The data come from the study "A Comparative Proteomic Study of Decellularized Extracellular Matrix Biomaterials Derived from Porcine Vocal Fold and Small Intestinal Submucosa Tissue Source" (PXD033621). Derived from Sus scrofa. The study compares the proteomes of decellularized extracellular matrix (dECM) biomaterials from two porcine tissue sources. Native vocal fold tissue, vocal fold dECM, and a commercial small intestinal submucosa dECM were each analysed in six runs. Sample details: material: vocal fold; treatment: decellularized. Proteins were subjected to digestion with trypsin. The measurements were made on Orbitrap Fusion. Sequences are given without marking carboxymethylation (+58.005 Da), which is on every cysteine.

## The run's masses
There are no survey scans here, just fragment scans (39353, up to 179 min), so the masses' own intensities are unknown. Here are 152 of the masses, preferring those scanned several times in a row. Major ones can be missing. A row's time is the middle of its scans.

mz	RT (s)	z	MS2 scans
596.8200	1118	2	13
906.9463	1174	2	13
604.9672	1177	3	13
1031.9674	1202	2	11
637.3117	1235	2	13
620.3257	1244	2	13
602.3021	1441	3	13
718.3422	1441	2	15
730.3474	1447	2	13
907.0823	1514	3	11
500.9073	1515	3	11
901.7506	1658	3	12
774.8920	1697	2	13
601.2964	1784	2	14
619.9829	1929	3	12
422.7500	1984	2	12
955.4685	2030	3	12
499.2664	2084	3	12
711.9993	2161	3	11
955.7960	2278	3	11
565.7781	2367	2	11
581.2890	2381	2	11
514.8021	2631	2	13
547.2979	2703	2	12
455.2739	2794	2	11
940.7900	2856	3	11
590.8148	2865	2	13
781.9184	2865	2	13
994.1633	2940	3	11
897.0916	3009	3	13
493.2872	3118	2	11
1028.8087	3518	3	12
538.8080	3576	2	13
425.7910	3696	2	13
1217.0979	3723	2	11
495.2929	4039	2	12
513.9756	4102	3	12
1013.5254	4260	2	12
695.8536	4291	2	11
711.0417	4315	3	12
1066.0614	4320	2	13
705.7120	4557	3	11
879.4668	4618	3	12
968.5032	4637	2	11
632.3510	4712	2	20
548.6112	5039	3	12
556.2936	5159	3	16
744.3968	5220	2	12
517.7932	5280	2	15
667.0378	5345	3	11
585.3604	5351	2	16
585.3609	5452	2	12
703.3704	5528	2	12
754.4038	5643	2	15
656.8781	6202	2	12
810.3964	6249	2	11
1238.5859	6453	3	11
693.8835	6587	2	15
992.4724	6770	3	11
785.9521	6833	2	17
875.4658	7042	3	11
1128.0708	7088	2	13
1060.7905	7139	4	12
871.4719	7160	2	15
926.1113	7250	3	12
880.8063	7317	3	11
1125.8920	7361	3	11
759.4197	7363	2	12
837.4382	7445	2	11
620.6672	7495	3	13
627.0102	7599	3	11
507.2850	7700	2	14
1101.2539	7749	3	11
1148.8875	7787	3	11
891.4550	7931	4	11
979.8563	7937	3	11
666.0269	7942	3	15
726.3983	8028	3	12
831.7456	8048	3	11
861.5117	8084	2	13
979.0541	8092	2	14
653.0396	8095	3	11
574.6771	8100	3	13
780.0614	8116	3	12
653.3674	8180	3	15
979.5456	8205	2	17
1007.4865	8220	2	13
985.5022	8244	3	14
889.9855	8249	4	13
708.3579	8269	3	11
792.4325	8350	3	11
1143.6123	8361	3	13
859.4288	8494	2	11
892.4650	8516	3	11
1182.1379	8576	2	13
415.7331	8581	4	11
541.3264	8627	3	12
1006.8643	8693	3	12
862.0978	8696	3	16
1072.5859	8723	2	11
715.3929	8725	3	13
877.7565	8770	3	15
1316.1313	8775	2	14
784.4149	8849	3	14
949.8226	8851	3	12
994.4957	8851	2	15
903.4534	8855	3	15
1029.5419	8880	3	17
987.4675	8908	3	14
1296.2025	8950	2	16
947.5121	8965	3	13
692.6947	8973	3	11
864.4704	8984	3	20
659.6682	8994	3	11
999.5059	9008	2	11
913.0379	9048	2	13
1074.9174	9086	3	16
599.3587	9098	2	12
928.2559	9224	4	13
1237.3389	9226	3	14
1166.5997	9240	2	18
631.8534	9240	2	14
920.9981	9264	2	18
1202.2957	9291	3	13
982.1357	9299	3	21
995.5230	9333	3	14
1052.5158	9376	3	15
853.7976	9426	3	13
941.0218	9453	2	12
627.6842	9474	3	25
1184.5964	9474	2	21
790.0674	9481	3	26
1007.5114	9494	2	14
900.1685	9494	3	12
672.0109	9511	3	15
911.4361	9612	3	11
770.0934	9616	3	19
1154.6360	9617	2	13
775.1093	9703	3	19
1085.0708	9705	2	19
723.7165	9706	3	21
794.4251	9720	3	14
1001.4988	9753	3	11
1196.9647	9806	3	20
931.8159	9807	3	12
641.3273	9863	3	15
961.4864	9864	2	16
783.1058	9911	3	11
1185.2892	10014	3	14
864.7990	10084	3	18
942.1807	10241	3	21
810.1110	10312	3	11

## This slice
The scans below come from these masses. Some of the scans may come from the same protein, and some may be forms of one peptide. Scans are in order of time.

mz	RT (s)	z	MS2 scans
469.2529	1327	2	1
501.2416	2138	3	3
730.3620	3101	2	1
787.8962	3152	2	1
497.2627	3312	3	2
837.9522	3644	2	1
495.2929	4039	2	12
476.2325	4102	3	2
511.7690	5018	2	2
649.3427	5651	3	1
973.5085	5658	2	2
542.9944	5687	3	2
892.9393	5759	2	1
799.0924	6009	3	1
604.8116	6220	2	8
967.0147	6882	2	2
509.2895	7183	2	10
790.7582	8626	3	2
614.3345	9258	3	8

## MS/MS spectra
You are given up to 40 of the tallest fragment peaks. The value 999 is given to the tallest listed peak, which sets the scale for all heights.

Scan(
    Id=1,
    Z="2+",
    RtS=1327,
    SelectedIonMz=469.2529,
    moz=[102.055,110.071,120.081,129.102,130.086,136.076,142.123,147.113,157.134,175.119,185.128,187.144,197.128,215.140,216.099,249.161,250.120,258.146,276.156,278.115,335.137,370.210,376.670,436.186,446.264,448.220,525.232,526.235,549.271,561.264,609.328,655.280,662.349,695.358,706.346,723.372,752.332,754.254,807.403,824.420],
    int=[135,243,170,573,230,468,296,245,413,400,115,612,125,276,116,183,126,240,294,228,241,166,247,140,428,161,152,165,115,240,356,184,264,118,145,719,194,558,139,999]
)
Peptide matches: {"ITNYGIEK": "99%"}
Interpreted peaks:
102.055 → Imm-E
129.102 → y1-H2O
130.086 → y1-NH3
136.076 → Imm-Y
147.113 → y1
187.144 → a2
197.128 → b2-H2O
215.140 → b2
216.099 → TN internal
250.120 → NY-CO internal
258.146 → y2-H2O
276.156 → y2
278.115 → NY internal
335.137 → NYG internal
436.186 → TNYG internal
446.264 → y4
448.220 → NYGI internal
549.271 → b5
609.328 → y5
662.349 → b6
706.346 → y6-NH3
723.372 → y6
824.420 → y7

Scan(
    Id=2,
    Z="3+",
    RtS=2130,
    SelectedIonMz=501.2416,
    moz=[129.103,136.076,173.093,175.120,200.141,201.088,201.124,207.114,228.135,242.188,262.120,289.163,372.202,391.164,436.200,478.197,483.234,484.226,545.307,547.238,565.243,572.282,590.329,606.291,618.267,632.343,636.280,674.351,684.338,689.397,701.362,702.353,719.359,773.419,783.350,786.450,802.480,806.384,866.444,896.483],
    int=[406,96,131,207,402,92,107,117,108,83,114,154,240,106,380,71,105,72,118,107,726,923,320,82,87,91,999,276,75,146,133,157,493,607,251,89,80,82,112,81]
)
Peptide matches: {"LKFNESFAEM[Oxidation]NR": "98%"}
Interpreted peaks:
173.093 → AE-CO internal
175.120 → y1
201.088 → AE internal
242.188 → b2
262.120 → FN internal
289.163 → y2
372.202 → y3-CH4SO
391.164 → FNE internal
436.200 → y3
478.197 → FNES internal
565.243 → y4
572.282 → y5-CH4SO
618.267 → y5-H2O
632.343 → b5
636.280 → y5
701.362 → b6-H2O
702.353 → b6-NH3
783.350 → y6
806.384 → y7-CH4SO
866.444 → b7

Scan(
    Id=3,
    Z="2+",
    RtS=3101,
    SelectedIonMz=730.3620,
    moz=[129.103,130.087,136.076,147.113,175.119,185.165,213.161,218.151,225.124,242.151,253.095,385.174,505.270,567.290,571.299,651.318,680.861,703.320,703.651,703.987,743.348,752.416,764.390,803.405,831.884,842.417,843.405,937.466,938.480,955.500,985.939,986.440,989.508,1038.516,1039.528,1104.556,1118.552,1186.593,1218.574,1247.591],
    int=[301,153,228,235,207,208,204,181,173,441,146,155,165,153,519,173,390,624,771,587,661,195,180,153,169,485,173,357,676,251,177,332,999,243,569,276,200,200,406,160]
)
Peptide matches: {"LQNDPQLEAEFR": "90%"}
Interpreted peaks:
175.119 → y1
225.124 → b2-NH3
242.151 → b2
651.318 → y5
764.390 → y6
989.508 → y8
1218.574 → y10

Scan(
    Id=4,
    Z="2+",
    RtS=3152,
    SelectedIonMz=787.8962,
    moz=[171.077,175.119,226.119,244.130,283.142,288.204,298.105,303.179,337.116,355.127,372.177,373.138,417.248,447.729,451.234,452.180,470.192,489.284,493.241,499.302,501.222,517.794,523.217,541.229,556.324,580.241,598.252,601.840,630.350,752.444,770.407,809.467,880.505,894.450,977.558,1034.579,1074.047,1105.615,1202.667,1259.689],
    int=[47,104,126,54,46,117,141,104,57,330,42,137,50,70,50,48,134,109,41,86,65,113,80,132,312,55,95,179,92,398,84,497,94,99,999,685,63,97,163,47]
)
Peptide matches: not identified

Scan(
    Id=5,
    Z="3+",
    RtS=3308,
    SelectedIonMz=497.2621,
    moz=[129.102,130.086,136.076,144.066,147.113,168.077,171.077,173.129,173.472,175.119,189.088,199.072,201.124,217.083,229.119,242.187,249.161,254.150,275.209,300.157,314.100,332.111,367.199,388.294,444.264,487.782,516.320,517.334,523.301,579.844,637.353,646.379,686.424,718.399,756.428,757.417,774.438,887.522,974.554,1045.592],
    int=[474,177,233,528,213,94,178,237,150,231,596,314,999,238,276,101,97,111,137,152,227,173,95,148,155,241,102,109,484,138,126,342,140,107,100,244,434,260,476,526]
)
Peptide matches: {"DTDIASLQEELKK": "99%"}
Interpreted peaks:
129.102 → y1-H2O
130.086 → y1-NH3
147.113 → y1
173.129 → SL-CO internal
189.088 → a2
199.072 → b2-H2O
201.124 → SL internal
217.083 → b2
229.119 → DI internal
242.187 → LK internal
275.209 → y2
300.157 → DIA internal
314.100 → b3-H2O
332.111 → b3
388.294 → y3
444.264 → y7(2+)
487.782 → y8(2+)
517.334 → y4
523.301 → y9(2+)
579.844 → y10(2+)
637.353 → y11(2+)
646.379 → y5
756.428 → y6-H2O
757.417 → y6-NH3
774.438 → y6
887.522 → y7
974.554 → y8
1045.592 → y9

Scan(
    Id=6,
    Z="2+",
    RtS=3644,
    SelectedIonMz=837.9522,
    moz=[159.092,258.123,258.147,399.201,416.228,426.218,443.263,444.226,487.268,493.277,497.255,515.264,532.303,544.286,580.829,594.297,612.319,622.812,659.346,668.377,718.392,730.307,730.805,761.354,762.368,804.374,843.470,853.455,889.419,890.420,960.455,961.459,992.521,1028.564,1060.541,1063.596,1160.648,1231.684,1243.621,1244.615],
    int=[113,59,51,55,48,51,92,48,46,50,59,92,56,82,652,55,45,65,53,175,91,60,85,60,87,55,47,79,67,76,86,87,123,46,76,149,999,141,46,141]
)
Peptide matches: {"SVAWAPPLGQPQPQAK": "90%"}
Interpreted peaks:
159.092 → Imm-W
258.123 → AW internal
258.147 → b3
416.228 → a4
426.218 → b4-H2O
443.263 → y4
444.226 → b4
487.268 → a5
493.277 → PPLGQ internal
497.255 → b5-H2O
515.264 → b5
532.303 → y10(2+)
580.829 → y11(2+)
612.319 → b6
668.377 → y6
853.455 → y8
1063.596 → y10
1160.648 → y11
1231.684 → y12

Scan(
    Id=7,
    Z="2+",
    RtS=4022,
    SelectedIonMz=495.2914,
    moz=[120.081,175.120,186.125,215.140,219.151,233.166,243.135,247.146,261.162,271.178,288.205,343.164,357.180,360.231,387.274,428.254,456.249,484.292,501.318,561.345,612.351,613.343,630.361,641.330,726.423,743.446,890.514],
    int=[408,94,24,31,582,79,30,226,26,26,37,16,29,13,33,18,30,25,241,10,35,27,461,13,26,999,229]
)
Peptide matches: {"VFLENVIR": "99%"}
Interpreted peaks:
120.081 → Imm-F
175.120 → y1
215.140 → LE-CO internal
219.151 → a2
233.166 → FL-CO internal
243.135 → LE internal
247.146 → b2
261.162 → FL internal
271.178 → y2-NH3
288.205 → y2
343.164 → ENV internal
357.180 → LEN internal
360.231 → b3
387.274 → y3
456.249 → LENV internal
484.292 → y4-NH3
501.318 → y4
612.351 → y5-H2O
630.361 → y5
726.423 → y6-NH3
743.446 → y6
890.514 → y7

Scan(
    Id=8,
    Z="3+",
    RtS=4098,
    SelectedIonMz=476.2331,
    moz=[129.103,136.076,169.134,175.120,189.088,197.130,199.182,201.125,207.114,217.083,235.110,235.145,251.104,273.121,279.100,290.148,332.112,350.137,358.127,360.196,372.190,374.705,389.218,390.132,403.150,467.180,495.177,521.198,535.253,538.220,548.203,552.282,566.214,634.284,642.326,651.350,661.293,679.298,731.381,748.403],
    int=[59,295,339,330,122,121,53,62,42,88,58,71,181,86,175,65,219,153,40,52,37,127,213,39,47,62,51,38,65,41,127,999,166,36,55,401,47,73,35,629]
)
Peptide matches: {"SEDYALPVYVDR": "99%"}
Interpreted peaks:
136.076 → Imm-Y
169.134 → PV-CO internal
175.120 → y1
189.088 → a2
197.130 → PV internal
207.114 → YA-CO internal
217.083 → b2
235.110 → YA internal
251.104 → DY-CO internal
273.121 → y2-NH3
279.100 → DY internal
290.148 → y2
332.112 → b3
350.137 → DYA internal
360.196 → PVY internal
372.190 → y3-NH3
374.705 → y6(2+)
389.218 → y3
467.180 → a4
495.177 → b4
535.253 → y4-NH3
538.220 → a5
548.203 → b5-H2O
552.282 → y4
566.214 → b5
651.350 → y5
661.293 → b6-H2O
679.298 → b6
731.381 → y6-NH3
748.403 → y6

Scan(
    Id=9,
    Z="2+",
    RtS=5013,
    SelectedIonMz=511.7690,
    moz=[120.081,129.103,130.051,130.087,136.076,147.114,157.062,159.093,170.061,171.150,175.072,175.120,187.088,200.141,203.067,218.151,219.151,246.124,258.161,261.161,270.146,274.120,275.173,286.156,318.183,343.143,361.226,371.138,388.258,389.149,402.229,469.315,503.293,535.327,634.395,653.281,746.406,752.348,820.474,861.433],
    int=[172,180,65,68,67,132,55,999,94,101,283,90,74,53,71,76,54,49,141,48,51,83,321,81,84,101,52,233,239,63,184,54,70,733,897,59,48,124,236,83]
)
Peptide matches: {"DSWVFLGAK": "99%"}
Interpreted peaks:
120.081 → Imm-F
129.103 → y1-H2O
130.087 → y1-NH3
147.114 → y1
159.093 → Imm-W
175.072 → a2
200.141 → y2-H2O
203.067 → b2
218.151 → y2
246.124 → SW-CO internal
258.161 → WV-CO internal
261.161 → FL internal
274.120 → SW internal
275.173 → y3
286.156 → WV internal
318.183 → FLG internal
371.138 → b3-H2O
388.258 → y4
389.149 → b3
402.229 → y7-NH3(2+)
535.327 → y5
634.395 → y6
820.474 → y7

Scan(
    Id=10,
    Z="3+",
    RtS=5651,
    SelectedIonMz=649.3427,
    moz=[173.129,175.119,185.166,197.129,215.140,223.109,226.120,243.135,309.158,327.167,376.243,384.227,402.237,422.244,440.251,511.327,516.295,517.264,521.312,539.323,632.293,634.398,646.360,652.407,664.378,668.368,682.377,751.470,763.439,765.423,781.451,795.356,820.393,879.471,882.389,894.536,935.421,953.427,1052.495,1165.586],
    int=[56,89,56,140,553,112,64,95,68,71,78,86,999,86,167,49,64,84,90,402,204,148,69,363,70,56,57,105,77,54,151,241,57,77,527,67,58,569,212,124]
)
Peptide matches: {"EIPAGTLVLVASYDDPGTK": "99%"}
Interpreted peaks:
215.140 → a2
226.120 → PAG internal
243.135 → b2
327.167 → PAGT internal
384.227 → y4-H2O
402.237 → y4
440.251 → PAGTL internal
517.264 → y5
539.323 → PAGTLV internal
632.293 → y6
682.377 → b7
763.439 → b8-H2O
781.451 → b8
795.356 → y7
882.389 → y8
894.536 → b9
935.421 → y9-H2O
953.427 → y9
1052.495 → y10
1165.586 → y11

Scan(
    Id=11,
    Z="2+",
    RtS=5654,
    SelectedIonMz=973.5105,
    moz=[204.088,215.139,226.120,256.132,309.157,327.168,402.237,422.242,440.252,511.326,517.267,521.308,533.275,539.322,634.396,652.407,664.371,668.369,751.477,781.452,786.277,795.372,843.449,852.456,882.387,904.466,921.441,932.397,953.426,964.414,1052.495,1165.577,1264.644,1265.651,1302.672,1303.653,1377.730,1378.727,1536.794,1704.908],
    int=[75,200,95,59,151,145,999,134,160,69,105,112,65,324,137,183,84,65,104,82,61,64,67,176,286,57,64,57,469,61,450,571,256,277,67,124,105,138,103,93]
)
Same neutral mass as scan 10, at another charge and at about the same time. Shared peaks include scan 10's b8, y4, y5, y8, y9, y10 and y11.
Peptide matches: {"EIPAGTLVLVASYDDPGTK": "99%"}
Interpreted peaks:
215.139 → a2
226.120 → PAG internal
256.132 → PGT internal
327.168 → PAGT internal
402.237 → y4
440.252 → PAGTL internal
517.267 → y5
539.322 → PAGTLV internal
664.371 → b7-H2O
781.452 → b8
843.449 → y17-H2O(2+)
852.456 → y17(2+)
882.387 → y8
953.426 → y9
1052.495 → y10
1165.577 → y11
1264.644 → y12
1265.651 → y12 isotope
1377.730 → y13
1378.727 → y13 isotope

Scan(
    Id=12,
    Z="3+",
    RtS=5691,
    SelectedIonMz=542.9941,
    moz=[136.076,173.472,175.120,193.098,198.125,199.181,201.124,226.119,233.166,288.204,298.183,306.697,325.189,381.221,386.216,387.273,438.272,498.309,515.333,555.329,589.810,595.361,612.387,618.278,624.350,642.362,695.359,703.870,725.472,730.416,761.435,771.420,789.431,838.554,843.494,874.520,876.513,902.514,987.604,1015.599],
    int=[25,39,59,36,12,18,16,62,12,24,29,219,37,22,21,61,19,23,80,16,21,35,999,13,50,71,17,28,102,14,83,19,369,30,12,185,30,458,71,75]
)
Peptide matches: {"IRDVASFLIPQVIR": "99%"}
Interpreted peaks:
175.120 → y1
198.125 → PQ-CO internal
226.119 → PQ internal
288.204 → y2
298.183 → y5-NH3(2+)
306.697 → y5(2+)
325.189 → PQV internal
386.216 → b7-H2O(2+)
387.273 → y3
438.272 → IPQV internal
498.309 → y4-NH3
515.333 → y4
555.329 → b5
595.361 → y5-NH3
612.387 → y5
624.350 → b6-H2O
642.362 → b6
725.472 → y6
761.435 → a7
771.420 → b7-H2O
789.431 → b7
838.554 → y7
874.520 → a8
902.514 → b8
987.604 → a9
1015.599 → b9

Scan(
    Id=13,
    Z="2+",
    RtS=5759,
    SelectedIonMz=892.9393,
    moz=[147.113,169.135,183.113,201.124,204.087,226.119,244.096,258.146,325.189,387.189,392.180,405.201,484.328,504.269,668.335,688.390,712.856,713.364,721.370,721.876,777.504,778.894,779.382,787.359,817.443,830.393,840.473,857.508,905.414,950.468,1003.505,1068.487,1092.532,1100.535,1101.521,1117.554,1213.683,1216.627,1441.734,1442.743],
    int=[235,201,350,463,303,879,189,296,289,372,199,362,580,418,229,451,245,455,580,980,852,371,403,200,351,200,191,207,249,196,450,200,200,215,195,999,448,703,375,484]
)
Peptide matches: {"EVDPQVNWEALVEEK": "99%"}
Interpreted peaks:
147.113 → y1
201.124 → a2
226.119 → PQ internal
258.146 → y2-H2O
325.189 → PQV internal
387.189 → y3-H2O
405.201 → y3
504.269 → y4
668.335 → b6
688.390 → y6
712.856 → y12-NH3(2+)
721.370 → y12(2+)
721.876 → y12(2+) isotope
778.894 → y13(2+)
817.443 → y7
1003.505 → y8
1100.535 → y9-NH3
1117.554 → y9
1216.627 → y10
1441.734 → y12
1442.743 → y12 isotope

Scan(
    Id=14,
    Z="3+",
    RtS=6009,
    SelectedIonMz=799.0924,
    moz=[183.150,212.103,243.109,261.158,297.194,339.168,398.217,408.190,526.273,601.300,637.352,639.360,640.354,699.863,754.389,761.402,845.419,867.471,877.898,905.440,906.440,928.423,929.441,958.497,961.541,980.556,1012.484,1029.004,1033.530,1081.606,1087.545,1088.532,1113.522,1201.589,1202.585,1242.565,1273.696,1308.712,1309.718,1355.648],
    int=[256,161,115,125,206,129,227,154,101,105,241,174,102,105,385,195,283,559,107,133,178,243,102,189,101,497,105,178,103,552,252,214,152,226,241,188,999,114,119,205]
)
Peptide matches: {"IPQGTFSNLENLTLLDLQHNK": "99%"}
Interpreted peaks:
183.150 → a2
261.158 → y2
398.217 → y3
526.273 → y4
639.360 → y5
754.389 → y6
761.402 → y20(3+)
845.419 → b8
867.471 → y7
958.497 → b9
980.556 → y8
1081.606 → y9
1087.545 → b10
1201.589 → b11
1202.585 → b11 isotope

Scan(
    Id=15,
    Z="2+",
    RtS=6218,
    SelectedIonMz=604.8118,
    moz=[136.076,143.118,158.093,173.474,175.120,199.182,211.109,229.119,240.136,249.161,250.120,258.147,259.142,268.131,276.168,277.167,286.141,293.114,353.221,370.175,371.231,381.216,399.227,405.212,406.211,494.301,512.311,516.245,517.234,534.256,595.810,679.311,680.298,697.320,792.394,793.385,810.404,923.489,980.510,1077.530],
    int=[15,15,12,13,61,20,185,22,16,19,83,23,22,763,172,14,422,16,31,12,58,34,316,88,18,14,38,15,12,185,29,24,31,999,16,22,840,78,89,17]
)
Peptide matches: {"[Formyl]-ISGLIYEETR": "75%", "IS[Formyl]GLIYEETR": "15%"}
These differ only in where the modification sits.
Interpreted peaks (first sequence):
136.076 → Imm-Y
158.093 → y1-NH3
175.120 → y1
211.109 → b2-H2O
229.119 → b2
258.147 → a3
259.142 → y2-NH3
268.131 → b3-H2O
276.168 → y2
286.141 → b3
293.114 → YE internal
371.231 → a4
381.216 → b4-H2O
399.227 → b4
405.212 → y3
494.301 → b5-H2O
512.311 → b5
516.245 → y4-H2O
534.256 → y4
595.810 → precursor-H2O(2+)
679.311 → y5-H2O
680.298 → y5-NH3
697.320 → y5
792.394 → y6-H2O
793.385 → y6-NH3
810.404 → y6
923.489 → y7
980.510 → y8

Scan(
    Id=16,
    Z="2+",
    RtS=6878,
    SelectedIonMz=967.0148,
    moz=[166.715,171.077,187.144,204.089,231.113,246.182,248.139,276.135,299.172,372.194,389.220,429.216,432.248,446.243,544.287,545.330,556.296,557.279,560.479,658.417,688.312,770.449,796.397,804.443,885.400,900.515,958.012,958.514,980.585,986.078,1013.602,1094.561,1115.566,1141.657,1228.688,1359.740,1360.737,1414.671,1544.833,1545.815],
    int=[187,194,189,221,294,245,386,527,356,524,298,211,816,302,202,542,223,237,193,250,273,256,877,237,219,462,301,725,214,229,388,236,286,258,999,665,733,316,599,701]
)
Peptide matches: {"QFLGQMSQLNQLLGEVK": "99%"}
Interpreted peaks:
246.182 → y2
248.139 → a2
276.135 → b2
299.172 → LGQ internal
372.194 → b3-NH3
389.220 → b3
429.216 → b4-NH3
432.248 → y4
446.243 → b4
545.330 → y5
556.296 → b5-H2O
557.279 → b5-NH3
658.417 → y6
688.312 → b6-NH3
900.515 → y8
958.012 → precursor-H2O(2+)
958.514 → precursor-NH3(2+)
1013.602 → y9
1141.657 → y10
1228.688 → y11
1359.740 → y12
1360.737 → y12 isotope
1544.833 → y14

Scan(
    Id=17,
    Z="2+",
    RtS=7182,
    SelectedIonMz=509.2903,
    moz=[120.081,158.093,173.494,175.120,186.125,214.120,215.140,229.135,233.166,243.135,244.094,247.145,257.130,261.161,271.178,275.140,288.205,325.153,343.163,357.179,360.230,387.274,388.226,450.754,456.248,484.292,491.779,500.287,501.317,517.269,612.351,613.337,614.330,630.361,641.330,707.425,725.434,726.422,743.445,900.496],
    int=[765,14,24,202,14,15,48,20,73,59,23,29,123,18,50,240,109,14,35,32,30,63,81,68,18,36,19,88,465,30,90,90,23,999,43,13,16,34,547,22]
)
Relative to scan 7, the neutral mass is about 28.00 Da heavier. Shared peaks include scan 7's y1, y2, y3, y4, y5 and y6. Moved by the same mass: scan 7's b2 to 275.140, b3 to 388.226.
Peptide matches: {"[Formyl]-VFLENVIR": "80%"}
Interpreted peaks:
120.081 → Imm-F
158.093 → y1-NH3
175.120 → y1
186.125 → NV-CO internal
214.120 → NV internal
215.140 → LE-CO internal
233.166 → FL-CO internal
243.135 → LE internal
244.094 → EN internal
247.145 → a2
257.130 → b2-H2O
261.161 → FL internal
271.178 → y2-NH3
275.140 → b2
288.205 → y2
325.153 → ENV-H2O internal
343.163 → ENV internal
357.179 → LEN internal
360.230 → a3
387.274 → y3
388.226 → b3
456.248 → LENV internal
484.292 → y4-NH3
500.287 → precursor-H2O(2+)
501.317 → y4
517.269 → b4
612.351 → y5-H2O
613.337 → y5-NH3
630.361 → y5
725.434 → y6-H2O
726.422 → y6-NH3
743.445 → y6

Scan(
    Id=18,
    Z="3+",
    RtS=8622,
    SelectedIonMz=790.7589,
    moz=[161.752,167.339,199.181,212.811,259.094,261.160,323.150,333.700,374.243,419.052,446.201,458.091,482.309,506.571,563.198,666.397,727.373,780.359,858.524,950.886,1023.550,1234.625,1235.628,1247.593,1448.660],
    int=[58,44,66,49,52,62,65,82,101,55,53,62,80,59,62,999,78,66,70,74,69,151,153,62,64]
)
Peptide matches: {"LLFLFLEDNELEEVPSPLPR": "90%"}
Interpreted peaks:
199.181 → a2
259.094 → EE internal
261.160 → LF internal
333.700 → y6(2+)
374.243 → b3
482.309 → y4
666.397 → y6
858.524 → b7-H2O
1023.550 → y9
1234.625 → b10
1235.628 → b10 isotope

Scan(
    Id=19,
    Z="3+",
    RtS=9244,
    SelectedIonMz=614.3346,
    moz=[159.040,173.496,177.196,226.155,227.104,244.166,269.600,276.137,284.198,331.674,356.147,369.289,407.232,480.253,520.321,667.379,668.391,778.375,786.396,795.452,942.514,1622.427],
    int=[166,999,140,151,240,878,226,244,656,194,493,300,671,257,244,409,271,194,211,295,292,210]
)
Peptide matches: {"LGLIPEEFFQFLYPK": "99%"}
Interpreted peaks:
226.155 → y2-H2O
227.104 → PE internal
244.166 → y2
276.137 → FQ internal
284.198 → b3
356.147 → PEE internal
407.232 → y3
520.321 → y4
667.379 → y5
795.452 → y6
942.514 → y7

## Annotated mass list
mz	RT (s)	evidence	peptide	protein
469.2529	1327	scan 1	ITNYGIEK	Keratocan (A0A8D0XMK2)
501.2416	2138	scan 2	LKFNESFAEM[Oxidation]NR	COX4I1
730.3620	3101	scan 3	LQNDPQLEAEFR	PPL
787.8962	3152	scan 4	unknown	-
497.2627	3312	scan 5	DTDIASLQEELKK	SLMAP
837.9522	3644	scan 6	SVAWAPPLGQPQPQAK	Junctional sarcoplasmic reticulum protein 1 (A0A8D0IZW3)
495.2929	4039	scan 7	VFLENVIR	Histone H4 (P62802)
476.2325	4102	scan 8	SEDYALPVYVDR	COX4I1
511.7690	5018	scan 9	DSWVFLGAK	FAM3D
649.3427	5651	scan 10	EIPAGTLVLVASYDDPGTK	FAM3D
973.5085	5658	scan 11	EIPAGTLVLVASYDDPGTK	FAM3D
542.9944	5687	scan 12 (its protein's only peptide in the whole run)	IRDVASFLIPQVIR	RETN (rests on one peptide)
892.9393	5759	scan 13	EVDPQVNWEALVEEK	PPL
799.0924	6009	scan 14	IPQGTFSNLENLTLLDLQHNK	Keratocan (A0A8D0XMK2)
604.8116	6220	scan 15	[Formyl]-ISGLIYEETR (site uncertain)	Histone H4 (P62802)
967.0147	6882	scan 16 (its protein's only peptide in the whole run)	QFLGQMSQLNQLLGEVK	THBS4 (rests on one peptide)
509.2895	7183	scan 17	[Formyl]-VFLENVIR (uncertain)	Histone H4 (P62802), if the peptide is right
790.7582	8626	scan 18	LLFLFLEDNELEEVPSPLPR	Keratocan (A0A8D0XMK2)
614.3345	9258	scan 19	LGLIPEEFFQFLYPK	ATP synthase subunit b (A0A4X1TA12)

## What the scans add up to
- Scans 1, 14 and 18: 3 peptides of Keratocan (A0A8D0XMK2). These scans cover residues 149-156, 165-184 and 199-219 of its 395 residues.
- Scans 2 and 8: 2 peptides of Cytochrome c oxidase subunit 4 isoform 1, mitochondrial (COX4I1, Q95283). These scans cover residues 30-41 and 84-95 of its 97 residues.
- Scans 3 and 13: 2 peptides of Periplakin (PPL, F1RK90). These scans cover residues 301-315 and 1229-1240 of its 1925 residues.
- Scans 7 and 15: 2 peptides of Histone H4 (P62802). These scans cover residues 47-56 and 61-68 of its 103 residues. Scan 17 may belong here too.
- Scans 9, 10 and 11: 2 peptides of Actin-associated protein FAM107A (FAM3D, A0A5G2R7E3). These scans cover residues 134-152 and 176-184 of its 359 residues.